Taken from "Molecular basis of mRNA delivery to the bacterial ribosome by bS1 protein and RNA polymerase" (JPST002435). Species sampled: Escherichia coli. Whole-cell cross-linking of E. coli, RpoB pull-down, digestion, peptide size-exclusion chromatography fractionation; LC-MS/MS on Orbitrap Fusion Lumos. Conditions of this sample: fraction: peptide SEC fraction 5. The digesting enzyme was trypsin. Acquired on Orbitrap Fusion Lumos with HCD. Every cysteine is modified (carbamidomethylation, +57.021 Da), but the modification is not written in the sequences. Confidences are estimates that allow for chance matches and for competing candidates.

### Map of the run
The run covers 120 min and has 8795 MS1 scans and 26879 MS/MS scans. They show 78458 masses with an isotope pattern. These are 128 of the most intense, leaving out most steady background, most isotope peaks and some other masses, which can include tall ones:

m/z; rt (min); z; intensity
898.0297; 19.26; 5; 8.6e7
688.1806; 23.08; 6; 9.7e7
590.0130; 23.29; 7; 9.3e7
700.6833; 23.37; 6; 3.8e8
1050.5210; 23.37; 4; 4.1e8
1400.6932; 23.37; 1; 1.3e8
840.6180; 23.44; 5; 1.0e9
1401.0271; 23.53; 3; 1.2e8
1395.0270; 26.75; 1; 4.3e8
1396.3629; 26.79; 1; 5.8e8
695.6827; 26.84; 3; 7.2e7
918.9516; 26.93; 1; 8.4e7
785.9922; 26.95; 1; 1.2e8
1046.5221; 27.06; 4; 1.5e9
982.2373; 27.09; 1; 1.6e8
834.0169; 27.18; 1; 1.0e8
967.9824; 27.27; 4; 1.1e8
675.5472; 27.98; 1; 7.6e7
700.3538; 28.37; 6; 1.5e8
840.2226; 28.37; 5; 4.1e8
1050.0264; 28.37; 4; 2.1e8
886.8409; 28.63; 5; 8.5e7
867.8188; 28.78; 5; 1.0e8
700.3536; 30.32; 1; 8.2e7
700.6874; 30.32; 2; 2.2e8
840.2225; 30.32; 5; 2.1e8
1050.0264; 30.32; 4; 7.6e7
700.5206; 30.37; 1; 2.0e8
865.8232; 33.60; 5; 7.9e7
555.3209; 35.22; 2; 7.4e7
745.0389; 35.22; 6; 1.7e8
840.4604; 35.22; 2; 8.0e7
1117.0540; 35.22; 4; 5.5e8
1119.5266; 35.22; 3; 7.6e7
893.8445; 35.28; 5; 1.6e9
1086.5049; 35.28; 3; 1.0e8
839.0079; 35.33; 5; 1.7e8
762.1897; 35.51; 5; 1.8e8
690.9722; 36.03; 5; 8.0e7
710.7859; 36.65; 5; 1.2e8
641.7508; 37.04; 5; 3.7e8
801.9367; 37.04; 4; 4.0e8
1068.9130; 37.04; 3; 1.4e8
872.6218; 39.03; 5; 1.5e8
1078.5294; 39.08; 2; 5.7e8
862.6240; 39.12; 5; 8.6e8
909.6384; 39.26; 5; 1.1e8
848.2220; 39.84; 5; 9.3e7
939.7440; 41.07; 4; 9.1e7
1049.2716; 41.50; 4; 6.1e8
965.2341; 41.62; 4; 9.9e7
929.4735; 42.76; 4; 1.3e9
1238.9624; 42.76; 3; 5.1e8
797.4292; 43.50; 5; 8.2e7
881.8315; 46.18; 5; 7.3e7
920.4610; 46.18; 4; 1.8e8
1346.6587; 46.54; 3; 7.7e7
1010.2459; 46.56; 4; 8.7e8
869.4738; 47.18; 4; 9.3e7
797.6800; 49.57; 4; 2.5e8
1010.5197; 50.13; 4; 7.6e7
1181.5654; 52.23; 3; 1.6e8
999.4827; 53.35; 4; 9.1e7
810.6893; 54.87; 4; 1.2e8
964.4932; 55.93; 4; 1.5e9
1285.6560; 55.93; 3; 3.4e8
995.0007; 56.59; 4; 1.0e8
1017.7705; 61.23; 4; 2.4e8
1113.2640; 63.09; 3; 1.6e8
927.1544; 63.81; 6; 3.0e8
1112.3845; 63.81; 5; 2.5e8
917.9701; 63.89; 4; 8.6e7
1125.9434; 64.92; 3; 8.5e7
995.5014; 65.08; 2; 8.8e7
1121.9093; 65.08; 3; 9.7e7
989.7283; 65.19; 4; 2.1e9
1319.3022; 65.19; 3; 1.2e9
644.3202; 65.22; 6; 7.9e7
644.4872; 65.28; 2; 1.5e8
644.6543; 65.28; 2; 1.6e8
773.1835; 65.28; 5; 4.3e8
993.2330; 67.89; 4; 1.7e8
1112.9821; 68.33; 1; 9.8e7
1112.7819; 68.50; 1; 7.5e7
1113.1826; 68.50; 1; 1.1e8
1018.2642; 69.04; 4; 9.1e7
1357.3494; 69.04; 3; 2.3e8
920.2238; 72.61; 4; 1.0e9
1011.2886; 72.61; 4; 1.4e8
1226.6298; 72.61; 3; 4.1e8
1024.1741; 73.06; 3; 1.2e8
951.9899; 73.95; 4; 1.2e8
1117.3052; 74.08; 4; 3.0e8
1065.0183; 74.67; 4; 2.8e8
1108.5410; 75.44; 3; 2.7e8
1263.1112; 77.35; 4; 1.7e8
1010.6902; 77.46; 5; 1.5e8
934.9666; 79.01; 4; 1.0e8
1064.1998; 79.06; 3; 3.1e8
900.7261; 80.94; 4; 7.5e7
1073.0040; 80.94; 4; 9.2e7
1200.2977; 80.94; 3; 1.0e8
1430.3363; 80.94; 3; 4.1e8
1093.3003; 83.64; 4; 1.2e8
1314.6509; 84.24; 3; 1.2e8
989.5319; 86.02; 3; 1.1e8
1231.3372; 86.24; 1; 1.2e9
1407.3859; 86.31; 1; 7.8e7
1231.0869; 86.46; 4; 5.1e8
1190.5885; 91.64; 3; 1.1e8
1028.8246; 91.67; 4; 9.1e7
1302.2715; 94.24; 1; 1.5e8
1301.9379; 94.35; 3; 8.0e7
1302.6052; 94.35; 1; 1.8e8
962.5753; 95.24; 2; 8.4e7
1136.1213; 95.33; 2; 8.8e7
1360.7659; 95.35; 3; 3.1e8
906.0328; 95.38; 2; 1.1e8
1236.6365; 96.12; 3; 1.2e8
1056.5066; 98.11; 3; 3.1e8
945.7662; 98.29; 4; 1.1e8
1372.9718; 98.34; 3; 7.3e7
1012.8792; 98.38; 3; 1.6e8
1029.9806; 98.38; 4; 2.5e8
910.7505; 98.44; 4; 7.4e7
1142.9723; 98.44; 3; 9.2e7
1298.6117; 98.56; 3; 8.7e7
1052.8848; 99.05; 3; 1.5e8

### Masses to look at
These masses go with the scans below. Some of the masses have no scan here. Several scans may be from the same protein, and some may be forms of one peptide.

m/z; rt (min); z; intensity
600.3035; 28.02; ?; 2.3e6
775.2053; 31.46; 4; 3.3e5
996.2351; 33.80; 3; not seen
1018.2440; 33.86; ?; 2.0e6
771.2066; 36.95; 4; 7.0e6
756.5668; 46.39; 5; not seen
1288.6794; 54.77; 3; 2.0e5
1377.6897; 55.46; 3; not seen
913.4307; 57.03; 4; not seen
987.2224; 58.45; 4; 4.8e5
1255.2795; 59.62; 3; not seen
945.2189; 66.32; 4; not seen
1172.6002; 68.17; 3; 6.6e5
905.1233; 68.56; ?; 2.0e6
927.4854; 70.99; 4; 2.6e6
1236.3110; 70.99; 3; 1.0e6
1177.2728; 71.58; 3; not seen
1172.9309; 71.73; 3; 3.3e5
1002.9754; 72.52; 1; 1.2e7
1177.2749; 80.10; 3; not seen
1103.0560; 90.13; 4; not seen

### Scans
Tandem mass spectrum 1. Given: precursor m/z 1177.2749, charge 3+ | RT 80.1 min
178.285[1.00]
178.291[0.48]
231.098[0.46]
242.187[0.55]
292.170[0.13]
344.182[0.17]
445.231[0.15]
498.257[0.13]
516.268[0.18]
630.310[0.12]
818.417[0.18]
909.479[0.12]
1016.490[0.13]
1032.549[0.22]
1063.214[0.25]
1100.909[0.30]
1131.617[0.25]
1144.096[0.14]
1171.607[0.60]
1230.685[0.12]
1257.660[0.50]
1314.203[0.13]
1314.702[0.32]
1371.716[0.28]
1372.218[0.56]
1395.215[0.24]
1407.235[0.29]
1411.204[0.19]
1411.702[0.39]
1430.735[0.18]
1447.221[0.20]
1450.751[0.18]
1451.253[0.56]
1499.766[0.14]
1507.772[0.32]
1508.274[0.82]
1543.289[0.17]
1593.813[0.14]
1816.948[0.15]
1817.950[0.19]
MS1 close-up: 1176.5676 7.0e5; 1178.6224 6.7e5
Likeliest peptide: TEITANSADINLEDLITQE[Methyl]DVVVTLSHQGYVK [25%]; TEITANSADINLEDLITQED[Methyl]VVVTLSHQGYVK [10%]; none of these [65%]
Too few site-determining ions to place the modification firmly.
Fragments explained for the first candidate:
- y27++ M+1, 1508.274
- y26++ M+1, 1451.253
- y24++ M+1, 1372.218
- y22++, 1257.660
- b2, 231.098
- y27++, 1507.772
- y23++ M+1, 1314.702
- y25++, 1407.235
- y24++, 1371.716
- y10, 1131.617
- y9, 1032.549
- y16 M+1, 1817.950
- b5, 516.268
- y7, 818.417
- y26++, 1450.751
- b3, 344.182
- y28++, 1543.289
- b4, 445.231
- y16, 1816.948
- y29++, 1593.813
- y20++, 1144.096
- y23++, 1314.203
- b5-H2O, 498.257
- b10, 1016.490
- b6, 630.310
- y11, 1230.685

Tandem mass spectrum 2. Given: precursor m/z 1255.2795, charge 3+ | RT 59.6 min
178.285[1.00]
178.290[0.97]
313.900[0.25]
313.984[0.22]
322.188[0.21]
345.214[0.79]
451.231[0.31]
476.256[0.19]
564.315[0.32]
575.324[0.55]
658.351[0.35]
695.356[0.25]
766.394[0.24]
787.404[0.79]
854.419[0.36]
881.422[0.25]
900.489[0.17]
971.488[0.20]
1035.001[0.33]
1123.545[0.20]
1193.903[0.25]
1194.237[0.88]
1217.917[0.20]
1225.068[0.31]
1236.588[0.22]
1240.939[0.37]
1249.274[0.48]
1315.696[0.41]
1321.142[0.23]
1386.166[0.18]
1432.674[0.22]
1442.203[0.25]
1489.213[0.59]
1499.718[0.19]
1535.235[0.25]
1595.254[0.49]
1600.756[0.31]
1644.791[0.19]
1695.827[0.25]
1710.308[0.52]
Likeliest peptide: IAHELMADLEKETVDFVDNYDGTEKIPDVMPTK [99%]
Peaks accounted for:
- y31+++ M+1, 1194.237
- y7, 787.404
- y3, 345.214
- b26++, 1489.213
- y5, 575.324
- b30++, 1710.308
- b28++, 1595.254
- precursor-H2O+++, 1249.274
- y12, 1315.696
- y15++, 854.419
- y12++, 658.351
- y18++, 1035.001
- b5, 564.315
- b4, 451.231
- y28++, 1600.756
- b21++, 1225.068
- y27++, 1535.235
- y31+++, 1193.903
- b8, 881.422
- b6, 695.356
- b15, 1695.827
- y25++, 1442.203
- b7, 766.394
- y23++, 1321.142
- b25++, 1432.674
- b3, 322.188
- b17++, 971.488
- b10, 1123.545
- y4, 476.256
- y26++, 1499.718
- b29++, 1644.791
- y8, 900.489

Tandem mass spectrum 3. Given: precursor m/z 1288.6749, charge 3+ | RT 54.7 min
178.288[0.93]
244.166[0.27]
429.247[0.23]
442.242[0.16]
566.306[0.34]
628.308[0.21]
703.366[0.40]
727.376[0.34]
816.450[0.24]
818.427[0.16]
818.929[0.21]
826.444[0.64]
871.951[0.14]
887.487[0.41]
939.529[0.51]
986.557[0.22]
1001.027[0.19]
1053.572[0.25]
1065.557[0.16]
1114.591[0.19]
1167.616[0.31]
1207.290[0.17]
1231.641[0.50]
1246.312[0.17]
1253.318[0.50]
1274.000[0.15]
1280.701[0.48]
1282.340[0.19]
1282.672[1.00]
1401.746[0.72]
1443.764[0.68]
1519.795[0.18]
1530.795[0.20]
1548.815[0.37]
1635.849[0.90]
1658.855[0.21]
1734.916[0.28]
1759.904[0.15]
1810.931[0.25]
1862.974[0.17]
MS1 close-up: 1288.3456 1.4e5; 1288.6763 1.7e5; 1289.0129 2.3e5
Likeliest peptide: RDAVGEVVLNNLYSQTQLQVSFGINMVALHHGQPK picked at isotope +1 [90%]; RDAVGEVVLNNLYSQTQLQ[Deamidated]VSFGINMVALHHGQPK [5%]
The extra dalton could be deamidation or an isotope peak.
Fragments explained for the first candidate:
- precursor-NH3+++, 1282.672
- y15, 1635.849
- y13, 1401.746
- b13, 1443.764
- b8, 826.444
- b9, 939.529
- y11, 1231.641
- b12, 1280.701
- y8, 887.487
- y6, 703.366
- y14, 1548.815
- y5, 566.306
- b7, 727.376
- b11, 1167.616
- y16, 1734.916
- y2, 244.166
- b10, 1053.572
- y7, 816.450
- y4, 429.247
- y9, 986.557
- y15++ M+1, 818.929
- b15, 1658.855
- b6, 628.308
- b14, 1530.795
- b18++, 1001.027
- precursor-H2O+++, 1282.340
- b20++, 1114.591
- y17, 1862.974
- y15++, 818.427
- b4, 442.242
- b16, 1759.904

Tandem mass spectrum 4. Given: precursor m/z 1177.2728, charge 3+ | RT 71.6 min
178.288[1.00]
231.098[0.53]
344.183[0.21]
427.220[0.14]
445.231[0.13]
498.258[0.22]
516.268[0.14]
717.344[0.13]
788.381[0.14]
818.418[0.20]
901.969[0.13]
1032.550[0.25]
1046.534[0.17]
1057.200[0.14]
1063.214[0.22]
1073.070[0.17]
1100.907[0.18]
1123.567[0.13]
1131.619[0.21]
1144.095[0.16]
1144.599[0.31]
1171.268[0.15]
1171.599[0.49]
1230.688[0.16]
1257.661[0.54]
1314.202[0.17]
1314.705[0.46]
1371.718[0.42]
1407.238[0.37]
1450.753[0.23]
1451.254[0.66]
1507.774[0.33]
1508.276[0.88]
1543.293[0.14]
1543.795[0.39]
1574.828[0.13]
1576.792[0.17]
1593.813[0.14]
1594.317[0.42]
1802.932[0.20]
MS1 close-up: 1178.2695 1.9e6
Likeliest peptide: TEITANSADINLE[Methyl]DLITQEDVVVTLSHQGYVK [25%]; TEITANSADINLED[Methyl]LITQEDVVVTLSHQGYVK [10%]; none of these [65%]
Too few site-determining ions to place the modification firmly.
Fragments explained for the first candidate:
- y27++ M+1, 1508.276
- y26++ M+1, 1451.254
- y22++, 1257.661
- b2, 231.098
- precursor-NH3+++, 1171.599
- y23++ M+1, 1314.705
- y29++ M+1, 1594.317
- y24++, 1371.718
- y28++ M+1, 1543.795
- y25++, 1407.238
- y27++, 1507.774
- y20++ M+1, 1144.599
- y9, 1032.550
- y26++, 1450.753
- b5-H2O, 498.258
- y10, 1131.619
- b3, 344.183
- y7, 818.418
- y16, 1802.932
- y23++, 1314.202
- y20++, 1144.095
- y11, 1230.688
- precursor-H2O+++, 1171.268
- b4-H2O, 427.220
- b5, 516.268
- y28++, 1543.293
- b8, 788.381
- y29++, 1593.813
- b4, 445.231
- y16++, 901.969
- b7, 717.344

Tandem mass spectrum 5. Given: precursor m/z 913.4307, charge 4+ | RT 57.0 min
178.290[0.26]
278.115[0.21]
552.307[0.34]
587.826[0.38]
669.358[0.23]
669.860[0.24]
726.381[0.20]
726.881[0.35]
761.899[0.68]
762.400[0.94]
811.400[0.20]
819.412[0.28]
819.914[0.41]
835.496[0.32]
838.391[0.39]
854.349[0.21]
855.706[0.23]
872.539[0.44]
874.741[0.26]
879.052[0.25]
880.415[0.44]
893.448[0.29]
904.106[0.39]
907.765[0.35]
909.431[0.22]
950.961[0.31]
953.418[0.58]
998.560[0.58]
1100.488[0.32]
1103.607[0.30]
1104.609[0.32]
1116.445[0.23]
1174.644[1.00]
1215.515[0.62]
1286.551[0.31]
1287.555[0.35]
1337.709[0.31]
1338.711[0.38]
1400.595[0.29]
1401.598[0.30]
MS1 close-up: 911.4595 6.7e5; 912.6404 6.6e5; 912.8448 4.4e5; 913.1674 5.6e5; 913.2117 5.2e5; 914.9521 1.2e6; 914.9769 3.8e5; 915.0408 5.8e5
Likeliest peptide: INTDCDKTDGFVITHGTDTMEETAYFLDLTVK [60%]; none of these [40%]
Peaks accounted for:
- y8, 998.560
- y7, 835.496

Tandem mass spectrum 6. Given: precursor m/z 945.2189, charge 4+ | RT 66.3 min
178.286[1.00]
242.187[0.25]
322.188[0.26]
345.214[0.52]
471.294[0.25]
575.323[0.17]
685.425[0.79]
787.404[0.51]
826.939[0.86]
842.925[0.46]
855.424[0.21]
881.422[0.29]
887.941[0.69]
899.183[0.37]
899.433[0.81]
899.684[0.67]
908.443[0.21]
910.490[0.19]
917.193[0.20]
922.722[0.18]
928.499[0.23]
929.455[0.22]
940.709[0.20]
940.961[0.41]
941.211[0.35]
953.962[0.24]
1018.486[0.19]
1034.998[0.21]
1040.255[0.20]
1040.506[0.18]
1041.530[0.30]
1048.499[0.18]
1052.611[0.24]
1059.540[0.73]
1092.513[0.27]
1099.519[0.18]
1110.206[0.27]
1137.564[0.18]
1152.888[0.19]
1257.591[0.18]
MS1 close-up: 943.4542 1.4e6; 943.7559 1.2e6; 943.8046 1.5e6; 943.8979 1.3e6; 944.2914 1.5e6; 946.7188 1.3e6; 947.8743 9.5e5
Likeliest peptide: IAHELMADLE[Methyl]KETVDFVDNYDGTEKIPDVMPTK [30%]; none of these [70%]
Peaks accounted for:
- y31++++ M+1, 899.433
- y31++++ M+2, 899.684
- y3, 345.214
- y7, 787.404
- precursor-NH3++++, 940.961
- y31++++, 899.183
- precursor-NH3++++ M+1, 941.211
- b8, 881.422
- y19++, 1092.513
- b3, 322.188
- b15++, 855.424
- y18++, 1034.998
- precursor-H2O++++, 940.709
- y30+++, 1152.888
- b10, 1137.564
- y5, 575.323

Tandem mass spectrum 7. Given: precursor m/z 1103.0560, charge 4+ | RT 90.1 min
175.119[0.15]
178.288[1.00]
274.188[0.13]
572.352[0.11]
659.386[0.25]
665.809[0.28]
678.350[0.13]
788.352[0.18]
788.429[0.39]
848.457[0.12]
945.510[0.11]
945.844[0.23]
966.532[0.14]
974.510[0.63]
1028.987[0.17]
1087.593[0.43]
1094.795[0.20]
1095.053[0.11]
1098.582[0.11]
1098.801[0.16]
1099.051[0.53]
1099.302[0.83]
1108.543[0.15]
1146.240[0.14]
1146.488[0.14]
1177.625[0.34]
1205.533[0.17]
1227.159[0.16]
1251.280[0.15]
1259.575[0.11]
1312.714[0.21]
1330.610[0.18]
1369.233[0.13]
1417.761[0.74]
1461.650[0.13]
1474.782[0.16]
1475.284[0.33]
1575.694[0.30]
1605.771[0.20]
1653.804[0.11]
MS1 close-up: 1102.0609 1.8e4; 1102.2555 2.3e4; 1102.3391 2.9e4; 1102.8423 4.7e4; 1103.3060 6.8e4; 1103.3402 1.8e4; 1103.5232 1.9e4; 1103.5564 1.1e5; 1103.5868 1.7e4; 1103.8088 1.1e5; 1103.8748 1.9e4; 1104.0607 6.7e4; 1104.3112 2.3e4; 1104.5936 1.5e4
Likeliest peptide: EFGINHDADFLAMNPNGLVPLLRDDESDLILWESNAIVR [90%]
Peaks accounted for:
- precursor-NH3++++ M+2, 1099.302
- y25++, 1417.761
- y8, 974.510
- precursor-NH3++++ M+1, 1099.051
- y9, 1087.593
- y7, 788.429
- y20++, 1177.625
- y26++ M+1, 1475.284
- b14, 1575.694
- b12++, 665.809
- y6, 659.386
- y25+++ M+1, 945.844
- b12, 1330.610
- b14++, 788.352
- y21++, 1227.159
- y26++, 1474.782
- precursor-NH3++++, 1098.801
- y1, 175.119
- b10, 1146.488
- y2, 274.188
- y24++, 1369.233
- b13, 1461.650
- b11, 1259.575
- y25+++, 945.510
- y5, 572.352

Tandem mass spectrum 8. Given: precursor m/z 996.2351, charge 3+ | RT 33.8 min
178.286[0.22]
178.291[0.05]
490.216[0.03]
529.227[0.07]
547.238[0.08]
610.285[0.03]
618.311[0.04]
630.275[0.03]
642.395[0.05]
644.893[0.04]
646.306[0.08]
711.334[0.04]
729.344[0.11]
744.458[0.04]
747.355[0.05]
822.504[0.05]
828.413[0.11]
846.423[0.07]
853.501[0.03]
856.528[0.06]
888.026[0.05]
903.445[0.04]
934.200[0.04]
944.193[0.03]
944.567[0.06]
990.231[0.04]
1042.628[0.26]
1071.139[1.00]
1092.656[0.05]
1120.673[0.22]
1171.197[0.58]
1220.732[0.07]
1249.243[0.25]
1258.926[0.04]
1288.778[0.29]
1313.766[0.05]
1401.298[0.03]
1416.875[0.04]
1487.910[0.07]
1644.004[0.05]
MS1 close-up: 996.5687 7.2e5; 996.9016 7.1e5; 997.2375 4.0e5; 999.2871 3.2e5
Likeliest peptide: VSSSEGVTVGPVLMGVAKPVHVLTPIASVR [99%]
Peaks accounted for:
- y21++, 1071.139
- y23++, 1171.197
- y12, 1288.778
- y20++, 1042.628
- y25++, 1249.243
- y22++, 1120.673
- b8-H2O, 729.344
- b9-H2O, 828.413
- b6, 547.238
- b7, 646.306
- b6-H2O, 529.227
- y24++, 1220.732
- b9, 846.423
- y14, 1487.910
- y18++, 944.567
- y8, 856.528
- y16, 1644.004
- y17++, 888.026
- b8, 747.355
- y6, 642.395
- y10, 1092.656
- y26++, 1313.766
- y16++, 822.504
- precursor-H2O+++, 990.231
- y13, 1416.875
- y28+++, 934.200
- a7, 618.311
- b10, 903.445
- y14++, 744.458
- y12++, 644.893
- b5, 490.216

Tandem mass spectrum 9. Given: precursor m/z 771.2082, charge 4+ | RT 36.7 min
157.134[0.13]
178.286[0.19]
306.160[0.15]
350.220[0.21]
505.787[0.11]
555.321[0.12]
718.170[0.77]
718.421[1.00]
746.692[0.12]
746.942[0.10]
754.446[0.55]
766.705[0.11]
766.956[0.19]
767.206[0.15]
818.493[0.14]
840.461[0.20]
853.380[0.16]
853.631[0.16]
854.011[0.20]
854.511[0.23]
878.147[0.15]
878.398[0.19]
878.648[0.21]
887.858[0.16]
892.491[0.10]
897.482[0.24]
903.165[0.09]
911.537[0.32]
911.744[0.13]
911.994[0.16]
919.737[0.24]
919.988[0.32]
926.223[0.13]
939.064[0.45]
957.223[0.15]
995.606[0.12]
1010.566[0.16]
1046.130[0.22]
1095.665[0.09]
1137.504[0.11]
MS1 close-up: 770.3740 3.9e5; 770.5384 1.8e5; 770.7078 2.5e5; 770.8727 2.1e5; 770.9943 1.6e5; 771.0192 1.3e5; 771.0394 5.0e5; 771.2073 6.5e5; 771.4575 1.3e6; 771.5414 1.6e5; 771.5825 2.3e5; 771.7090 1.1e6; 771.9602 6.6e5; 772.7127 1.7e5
Likeliest peptide: VLHATQELVTLGLAKPILIGRPNVIEMR [90%]
Peaks accounted for:
- y26++++ M+1, 718.421
- y26++++, 718.170
- y13++, 754.446
- y17++, 939.064
- y25+++, 911.537
- y15++ M+1, 854.511
- y19++, 1046.130
- b3, 350.220
- y15++, 854.011
- precursor-NH3++++, 766.956
- y24+++, 887.858
- y26+++, 957.223
- y2, 306.160
- precursor-NH3++++ M+1, 767.206
- y14++, 818.493
- b26+++, 926.223
- y18++, 995.606
- precursor-H2O++++, 766.705
- b8, 892.491
- y20++, 1095.665

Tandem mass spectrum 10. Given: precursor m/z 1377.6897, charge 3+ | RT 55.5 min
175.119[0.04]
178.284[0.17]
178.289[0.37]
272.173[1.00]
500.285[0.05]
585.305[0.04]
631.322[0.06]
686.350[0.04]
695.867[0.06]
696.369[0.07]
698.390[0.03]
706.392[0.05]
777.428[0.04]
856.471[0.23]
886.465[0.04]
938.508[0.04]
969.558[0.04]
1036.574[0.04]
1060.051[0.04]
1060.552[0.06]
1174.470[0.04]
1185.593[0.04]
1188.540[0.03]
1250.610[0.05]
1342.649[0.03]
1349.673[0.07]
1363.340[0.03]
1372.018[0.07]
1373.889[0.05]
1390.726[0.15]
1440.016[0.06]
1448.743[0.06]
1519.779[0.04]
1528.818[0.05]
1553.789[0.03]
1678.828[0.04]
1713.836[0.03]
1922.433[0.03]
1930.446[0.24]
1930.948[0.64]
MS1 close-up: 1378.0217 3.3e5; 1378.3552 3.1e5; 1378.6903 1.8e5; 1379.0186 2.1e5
Likeliest peptide: AIAELAHAEQSEVVASAYGDQDLSFGPEYIIPKPFDPR [90%]
Peaks accounted for:
- y2, 272.173
- b36++ M+1, 1930.948
- b36++, 1930.446
- y7, 856.471
- b13, 1349.673
- precursor-NH3+++, 1372.018
- b14, 1448.743
- y18++ M+1, 1060.552
- y5, 631.322
- b12, 1250.610
- y13, 1528.818
- b7, 706.392
- y8, 969.558
- b15, 1519.779
- y18++, 1060.051
- int. PKPFD, 585.305
- b8, 777.428
- y1, 175.119
- y16++, 938.508

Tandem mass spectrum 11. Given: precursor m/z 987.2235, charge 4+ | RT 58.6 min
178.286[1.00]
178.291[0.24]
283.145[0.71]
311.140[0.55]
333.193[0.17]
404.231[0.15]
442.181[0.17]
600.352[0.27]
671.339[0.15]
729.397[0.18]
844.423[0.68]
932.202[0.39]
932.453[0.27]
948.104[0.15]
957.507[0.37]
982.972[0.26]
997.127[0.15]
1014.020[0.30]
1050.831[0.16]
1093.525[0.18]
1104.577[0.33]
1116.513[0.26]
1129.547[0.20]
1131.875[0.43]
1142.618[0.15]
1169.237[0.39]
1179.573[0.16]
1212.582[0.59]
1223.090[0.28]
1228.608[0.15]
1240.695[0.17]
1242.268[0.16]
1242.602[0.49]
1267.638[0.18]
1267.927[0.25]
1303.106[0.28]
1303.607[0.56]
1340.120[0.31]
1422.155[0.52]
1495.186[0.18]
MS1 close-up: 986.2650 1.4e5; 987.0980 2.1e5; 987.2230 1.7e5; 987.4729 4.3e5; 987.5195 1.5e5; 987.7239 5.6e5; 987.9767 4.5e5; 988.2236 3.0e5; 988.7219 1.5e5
Likeliest peptide: YFMLNKPQGYVCSTDDPDHPTVLYFLDEPVAWK [90%]
Peaks accounted for:
- a2, 283.145
- y7, 844.423
- y31+++, 1212.582
- y22++ M+1, 1303.607
- b2, 311.140
- b10, 1242.602
- y8, 957.507
- y9, 1104.577
- b23++, 1340.120
- y17++, 1014.020
- y21++, 1223.090
- y22++, 1303.106
- y5, 600.352
- precursor-NH3++++, 982.972
- y6, 729.397
- y10, 1267.638
- b25++, 1495.186
- b3, 442.181
- y2, 333.193
- y20++, 1179.573
- b24+++, 948.104
- y3, 404.231
- b11++, 671.339
- b25+++, 997.127

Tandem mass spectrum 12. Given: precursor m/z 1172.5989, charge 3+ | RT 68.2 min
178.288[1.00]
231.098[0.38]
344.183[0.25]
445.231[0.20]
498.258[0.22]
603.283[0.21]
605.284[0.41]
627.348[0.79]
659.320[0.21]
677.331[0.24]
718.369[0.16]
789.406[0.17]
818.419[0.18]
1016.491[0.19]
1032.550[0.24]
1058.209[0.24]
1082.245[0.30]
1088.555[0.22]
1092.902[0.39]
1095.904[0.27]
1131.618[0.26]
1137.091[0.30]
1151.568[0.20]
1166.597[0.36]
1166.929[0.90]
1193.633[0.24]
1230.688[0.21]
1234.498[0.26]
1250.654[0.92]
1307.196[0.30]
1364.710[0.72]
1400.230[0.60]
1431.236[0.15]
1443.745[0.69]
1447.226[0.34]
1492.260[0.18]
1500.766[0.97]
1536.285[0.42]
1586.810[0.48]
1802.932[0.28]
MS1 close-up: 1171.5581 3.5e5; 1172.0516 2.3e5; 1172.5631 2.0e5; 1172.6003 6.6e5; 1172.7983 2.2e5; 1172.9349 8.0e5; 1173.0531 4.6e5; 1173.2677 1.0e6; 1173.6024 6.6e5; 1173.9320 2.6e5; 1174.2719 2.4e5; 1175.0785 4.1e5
Likeliest peptide: TEITANSADINLEDLITQEDVVVTLSHQGYVK [99%]
Peaks accounted for:
- y27++, 1500.766
- y22++, 1250.654
- precursor-NH3+++, 1166.929
- y24++, 1364.710
- y26++, 1443.745
- y25++, 1400.230
- y29++, 1586.810
- y28++, 1536.285
- b2, 231.098
- precursor-H2O+++, 1166.597
- y20++, 1137.091
- y23++, 1307.196
- y16, 1802.932
- y30+++, 1095.904
- y10, 1131.618
- b3, 344.183
- y29+++, 1058.209
- y21++, 1193.633
- y9, 1032.550
- b5-H2O, 498.258
- y11, 1230.688
- b4, 445.231
- b10, 1016.491
- y7, 818.419
- y27-NH3++, 1492.260

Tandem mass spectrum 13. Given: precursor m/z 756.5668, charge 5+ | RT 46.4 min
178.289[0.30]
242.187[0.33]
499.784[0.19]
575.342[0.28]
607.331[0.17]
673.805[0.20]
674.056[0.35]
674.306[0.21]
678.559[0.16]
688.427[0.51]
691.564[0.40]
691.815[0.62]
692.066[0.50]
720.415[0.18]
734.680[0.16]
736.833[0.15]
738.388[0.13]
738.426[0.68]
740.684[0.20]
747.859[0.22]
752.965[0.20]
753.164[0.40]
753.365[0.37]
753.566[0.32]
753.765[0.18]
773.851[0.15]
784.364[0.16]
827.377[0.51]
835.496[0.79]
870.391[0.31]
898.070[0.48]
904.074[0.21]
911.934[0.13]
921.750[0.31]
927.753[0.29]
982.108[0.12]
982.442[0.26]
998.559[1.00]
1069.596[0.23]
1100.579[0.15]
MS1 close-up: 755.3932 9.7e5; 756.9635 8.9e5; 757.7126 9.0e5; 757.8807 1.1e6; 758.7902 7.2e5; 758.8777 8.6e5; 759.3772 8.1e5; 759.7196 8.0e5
Likeliest peptide: KINTDCDKTDGFVITHGTDTMEETAYFLDLTVK [90%]
Peaks accounted for:
- y8, 998.559
- y7, 835.496
- y6, 688.427
- b22+++, 827.377
- precursor-NH3^5, 753.164
- precursor-NH3^5 M+1, 753.365
- b2, 242.187
- precursor-NH3^5 M+2, 753.566
- b23+++, 870.391
- b25+++, 927.753
- y5, 575.342
- b26+++ M+1, 982.442
- y9, 1069.596
- b13++, 747.859
- b24+++, 904.074
- b20+++, 740.684
- precursor-H2O^5, 752.965
- y8++, 499.784
- precursor-NH3^5 M+3, 753.765
- b21+++, 784.364
- b26+++, 982.108

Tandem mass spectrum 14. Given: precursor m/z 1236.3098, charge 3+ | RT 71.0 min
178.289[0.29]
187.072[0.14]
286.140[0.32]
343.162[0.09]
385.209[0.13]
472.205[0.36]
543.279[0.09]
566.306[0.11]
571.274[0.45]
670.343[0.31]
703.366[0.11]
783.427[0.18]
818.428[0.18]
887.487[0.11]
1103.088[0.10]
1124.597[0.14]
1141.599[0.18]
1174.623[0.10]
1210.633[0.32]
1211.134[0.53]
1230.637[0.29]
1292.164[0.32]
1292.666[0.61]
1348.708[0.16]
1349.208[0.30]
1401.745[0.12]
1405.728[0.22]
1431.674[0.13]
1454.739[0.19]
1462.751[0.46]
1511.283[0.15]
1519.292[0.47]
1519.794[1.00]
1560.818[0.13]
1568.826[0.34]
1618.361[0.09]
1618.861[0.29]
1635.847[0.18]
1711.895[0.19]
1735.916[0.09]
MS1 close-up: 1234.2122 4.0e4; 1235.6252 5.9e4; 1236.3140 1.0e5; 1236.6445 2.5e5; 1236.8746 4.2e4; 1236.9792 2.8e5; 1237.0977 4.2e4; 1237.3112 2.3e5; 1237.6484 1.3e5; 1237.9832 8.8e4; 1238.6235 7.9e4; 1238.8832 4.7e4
Likeliest peptide: DAVGEVVLNNLYSQTQLQVSFGINMVALHHGQPK [99%]
Peaks accounted for:
- y27++ M+1, 1519.794
- y23++ M+1, 1292.666
- y22++ M+1, 1211.134
- y27++, 1519.292
- y26++, 1462.751
- b6, 571.274
- b5, 472.205
- y28++, 1568.826
- y22++, 1210.633
- b3, 286.140
- y23++, 1292.164
- b7, 670.343
- y24++ M+1, 1349.208
- y29++ M+1, 1618.861
- precursor-NH3+++, 1230.637
- y25++, 1405.728
- y15, 1635.847
- b8, 783.427
- y15++, 818.428
- y24++, 1348.708
- b2, 187.072
- b11, 1124.597
- int. VGEV, 385.209
- y13, 1401.745
- y8, 887.487
- y5, 566.306
- y6, 703.366
- y20++, 1103.088
- y29++, 1618.361
- a6, 543.279
- b4, 343.162

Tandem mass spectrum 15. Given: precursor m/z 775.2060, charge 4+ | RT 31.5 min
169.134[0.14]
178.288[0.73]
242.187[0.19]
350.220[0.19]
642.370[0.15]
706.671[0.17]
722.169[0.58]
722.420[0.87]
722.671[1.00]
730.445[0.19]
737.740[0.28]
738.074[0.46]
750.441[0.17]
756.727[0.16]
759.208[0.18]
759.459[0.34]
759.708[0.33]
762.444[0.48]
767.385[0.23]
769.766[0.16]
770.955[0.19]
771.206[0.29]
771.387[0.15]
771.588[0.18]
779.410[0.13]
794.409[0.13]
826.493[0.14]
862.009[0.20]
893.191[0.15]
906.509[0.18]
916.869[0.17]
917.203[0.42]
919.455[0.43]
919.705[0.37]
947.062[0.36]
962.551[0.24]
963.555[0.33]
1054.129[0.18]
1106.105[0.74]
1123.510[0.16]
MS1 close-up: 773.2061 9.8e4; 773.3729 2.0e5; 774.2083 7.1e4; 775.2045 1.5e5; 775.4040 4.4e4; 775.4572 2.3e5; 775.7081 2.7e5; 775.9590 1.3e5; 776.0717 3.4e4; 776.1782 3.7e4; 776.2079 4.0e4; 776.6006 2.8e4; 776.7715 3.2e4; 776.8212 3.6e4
Compared with scan 9, the neutral mass is about 15.99 Da heavier. The peaks in common include scan 9's b3. Shifted by that mass, divided by the ion's charge: that scan's y13++ to 762.444, y14++ to 826.493, y15++ to 862.009, y17++ to 947.062, y19++ to 1054.129.
Likeliest peptide: VLHATQELVTLGLAKPILIGRPNVIEM[Oxidation]R [90%]
Peaks accounted for:
- y26++++ M+2, 722.671
- y26++++ M+1, 722.420
- y26++++, 722.169
- y13++, 762.444
- y25+++ M+1, 917.203
- y17++, 947.062
- precursor-CH4SO++++ M+1, 759.459
- precursor-CH4SO++++ M+2, 759.708
- precursor-NH3++++ M+1, 771.206
- y26+++, 962.551
- y15++, 862.009
- b3, 350.220
- precursor-NH3++++, 770.955
- y13-CH4SO++, 730.445
- y19++, 1054.129
- precursor-CH4SO++++, 759.208
- y27++++, 750.441
- y25+++, 916.869
- y24+++, 893.191
- y14++, 826.493
- b7, 779.410

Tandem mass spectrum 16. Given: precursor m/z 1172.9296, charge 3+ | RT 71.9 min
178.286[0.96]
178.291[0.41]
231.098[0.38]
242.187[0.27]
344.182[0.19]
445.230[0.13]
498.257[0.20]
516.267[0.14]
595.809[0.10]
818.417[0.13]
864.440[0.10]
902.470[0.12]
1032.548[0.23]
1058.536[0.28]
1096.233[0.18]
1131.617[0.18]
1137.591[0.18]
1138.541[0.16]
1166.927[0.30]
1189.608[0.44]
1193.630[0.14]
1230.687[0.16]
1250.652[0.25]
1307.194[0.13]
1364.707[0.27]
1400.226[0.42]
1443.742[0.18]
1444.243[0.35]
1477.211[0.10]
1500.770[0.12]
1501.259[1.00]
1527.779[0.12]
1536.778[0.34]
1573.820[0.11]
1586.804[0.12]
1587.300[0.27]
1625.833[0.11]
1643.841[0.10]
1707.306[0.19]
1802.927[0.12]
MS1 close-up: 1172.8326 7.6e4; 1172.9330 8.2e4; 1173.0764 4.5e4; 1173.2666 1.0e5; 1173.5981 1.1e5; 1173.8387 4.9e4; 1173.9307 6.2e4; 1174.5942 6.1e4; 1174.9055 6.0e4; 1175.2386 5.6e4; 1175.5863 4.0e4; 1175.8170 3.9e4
Compared with scan 12, the neutral mass is about 0.99 Da heavier. Recurring here: scan 12's y11, y16, y21++, y22++, y23++, y24++, y25++ and y26++. Moved by the same mass, divided by the ion's charge: that scan's y27++ to 1501.259, y28++ to 1536.778, y29++ to 1587.300, y29+++ to 1058.536, y30+++ to 1096.233.
Likeliest peptide: TEITAN[Deamidated]SADINLEDLITQEDVVVTLSHQGYVK [95%]
Peaks accounted for:
- y27++, 1501.259
- y25++, 1400.226
- b2, 231.098
- y26++ M+1, 1444.243
- y28++, 1536.778
- precursor-H2O+++, 1166.927
- y29+++, 1058.536
- y24++, 1364.707
- y29++, 1587.300
- y22++, 1250.652
- y9, 1032.548
- b5-H2O, 498.257
- b3, 344.182
- y30+++, 1096.233
- y26++, 1443.742
- y10, 1131.617
- y11, 1230.687
- y21++, 1193.630
- b5, 516.267
- b4, 445.230
- y23++, 1307.194
- y7, 818.417
- y16, 1802.927
- y28-H2O++, 1527.779
- y14, 1573.820
- y30++, 1643.841

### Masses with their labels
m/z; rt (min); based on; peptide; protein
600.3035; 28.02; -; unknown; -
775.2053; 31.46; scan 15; VLHATQELVTLGLAKPILIGRPNVIEM[Oxidation]R; maeB
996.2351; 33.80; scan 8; VSSSEGVTVGPVLMGVAKPVHVLTPIASVR; maeB
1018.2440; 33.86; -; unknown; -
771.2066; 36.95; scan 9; VLHATQELVTLGLAKPILIGRPNVIEMR; maeB
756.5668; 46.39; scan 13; KINTDCDKTDGFVITHGTDTMEETAYFLDLTVK; ansB
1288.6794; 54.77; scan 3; RDAVGEVVLNNLYSQTQLQVSFGINMVALHHGQPK picked at isotope +1; gyrA
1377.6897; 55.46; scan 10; AIAELAHAEQSEVVASAYGDQDLSFGPEYIIPKPFDPR; maeB
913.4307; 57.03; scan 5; INTDCDKTDGFVITHGTDTMEETAYFLDLTVK (uncertain); ansB, if the peptide is right
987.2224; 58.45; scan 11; YFMLNKPQGYVCSTDDPDHPTVLYFLDEPVAWK; rsuA
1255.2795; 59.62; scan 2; IAHELMADLEKETVDFVDNYDGTEKIPDVMPTK; gyrA
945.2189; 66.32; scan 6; IAHELMADLE[Methyl]KETVDFVDNYDGTEKIPDVMPTK (only a guess); gyrA, if the peptide is right
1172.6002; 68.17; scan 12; TEITANSADINLEDLITQEDVVVTLSHQGYVK; gyrA
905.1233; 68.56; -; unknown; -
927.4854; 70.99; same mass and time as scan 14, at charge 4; DAVGEVVLNNLYSQTQLQVSFGINMVALHHGQPK; gyrA
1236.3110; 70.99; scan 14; DAVGEVVLNNLYSQTQLQVSFGINMVALHHGQPK; gyrA
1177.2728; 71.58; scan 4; TEITANSADINLE[Methyl]DLITQEDVVVTLSHQGYVK (only a guess); gyrA, if the peptide is right
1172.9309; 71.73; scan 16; TEITAN[Deamidated]SADINLEDLITQEDVVVTLSHQGYVK; gyrA
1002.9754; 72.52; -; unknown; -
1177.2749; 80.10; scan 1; TEITANSADINLEDLITQE[Methyl]DVVVTLSHQGYVK (only a guess); gyrA, if the peptide is right
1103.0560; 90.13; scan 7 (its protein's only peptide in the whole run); EFGINHDADFLAMNPNGLVPLLRDDESDLILWESNAIVR; gstB (rests on one peptide)

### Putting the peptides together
- Scans 2, 3, 12, 14 and 16: 4 peptides of DNA gyrase subunit A (gyrA, P0AES4). These scans cover residues 130-162, 309-343 and 519-550 of its 875 residues. Scans 1, 4 and 6 may belong here too.
- Scans 8, 9, 10 and 15: 3 peptides of NADP-dependent malic enzyme (maeB, P76558). These scans cover residues 350-387, 455-482 and 712-741 of its 759 residues.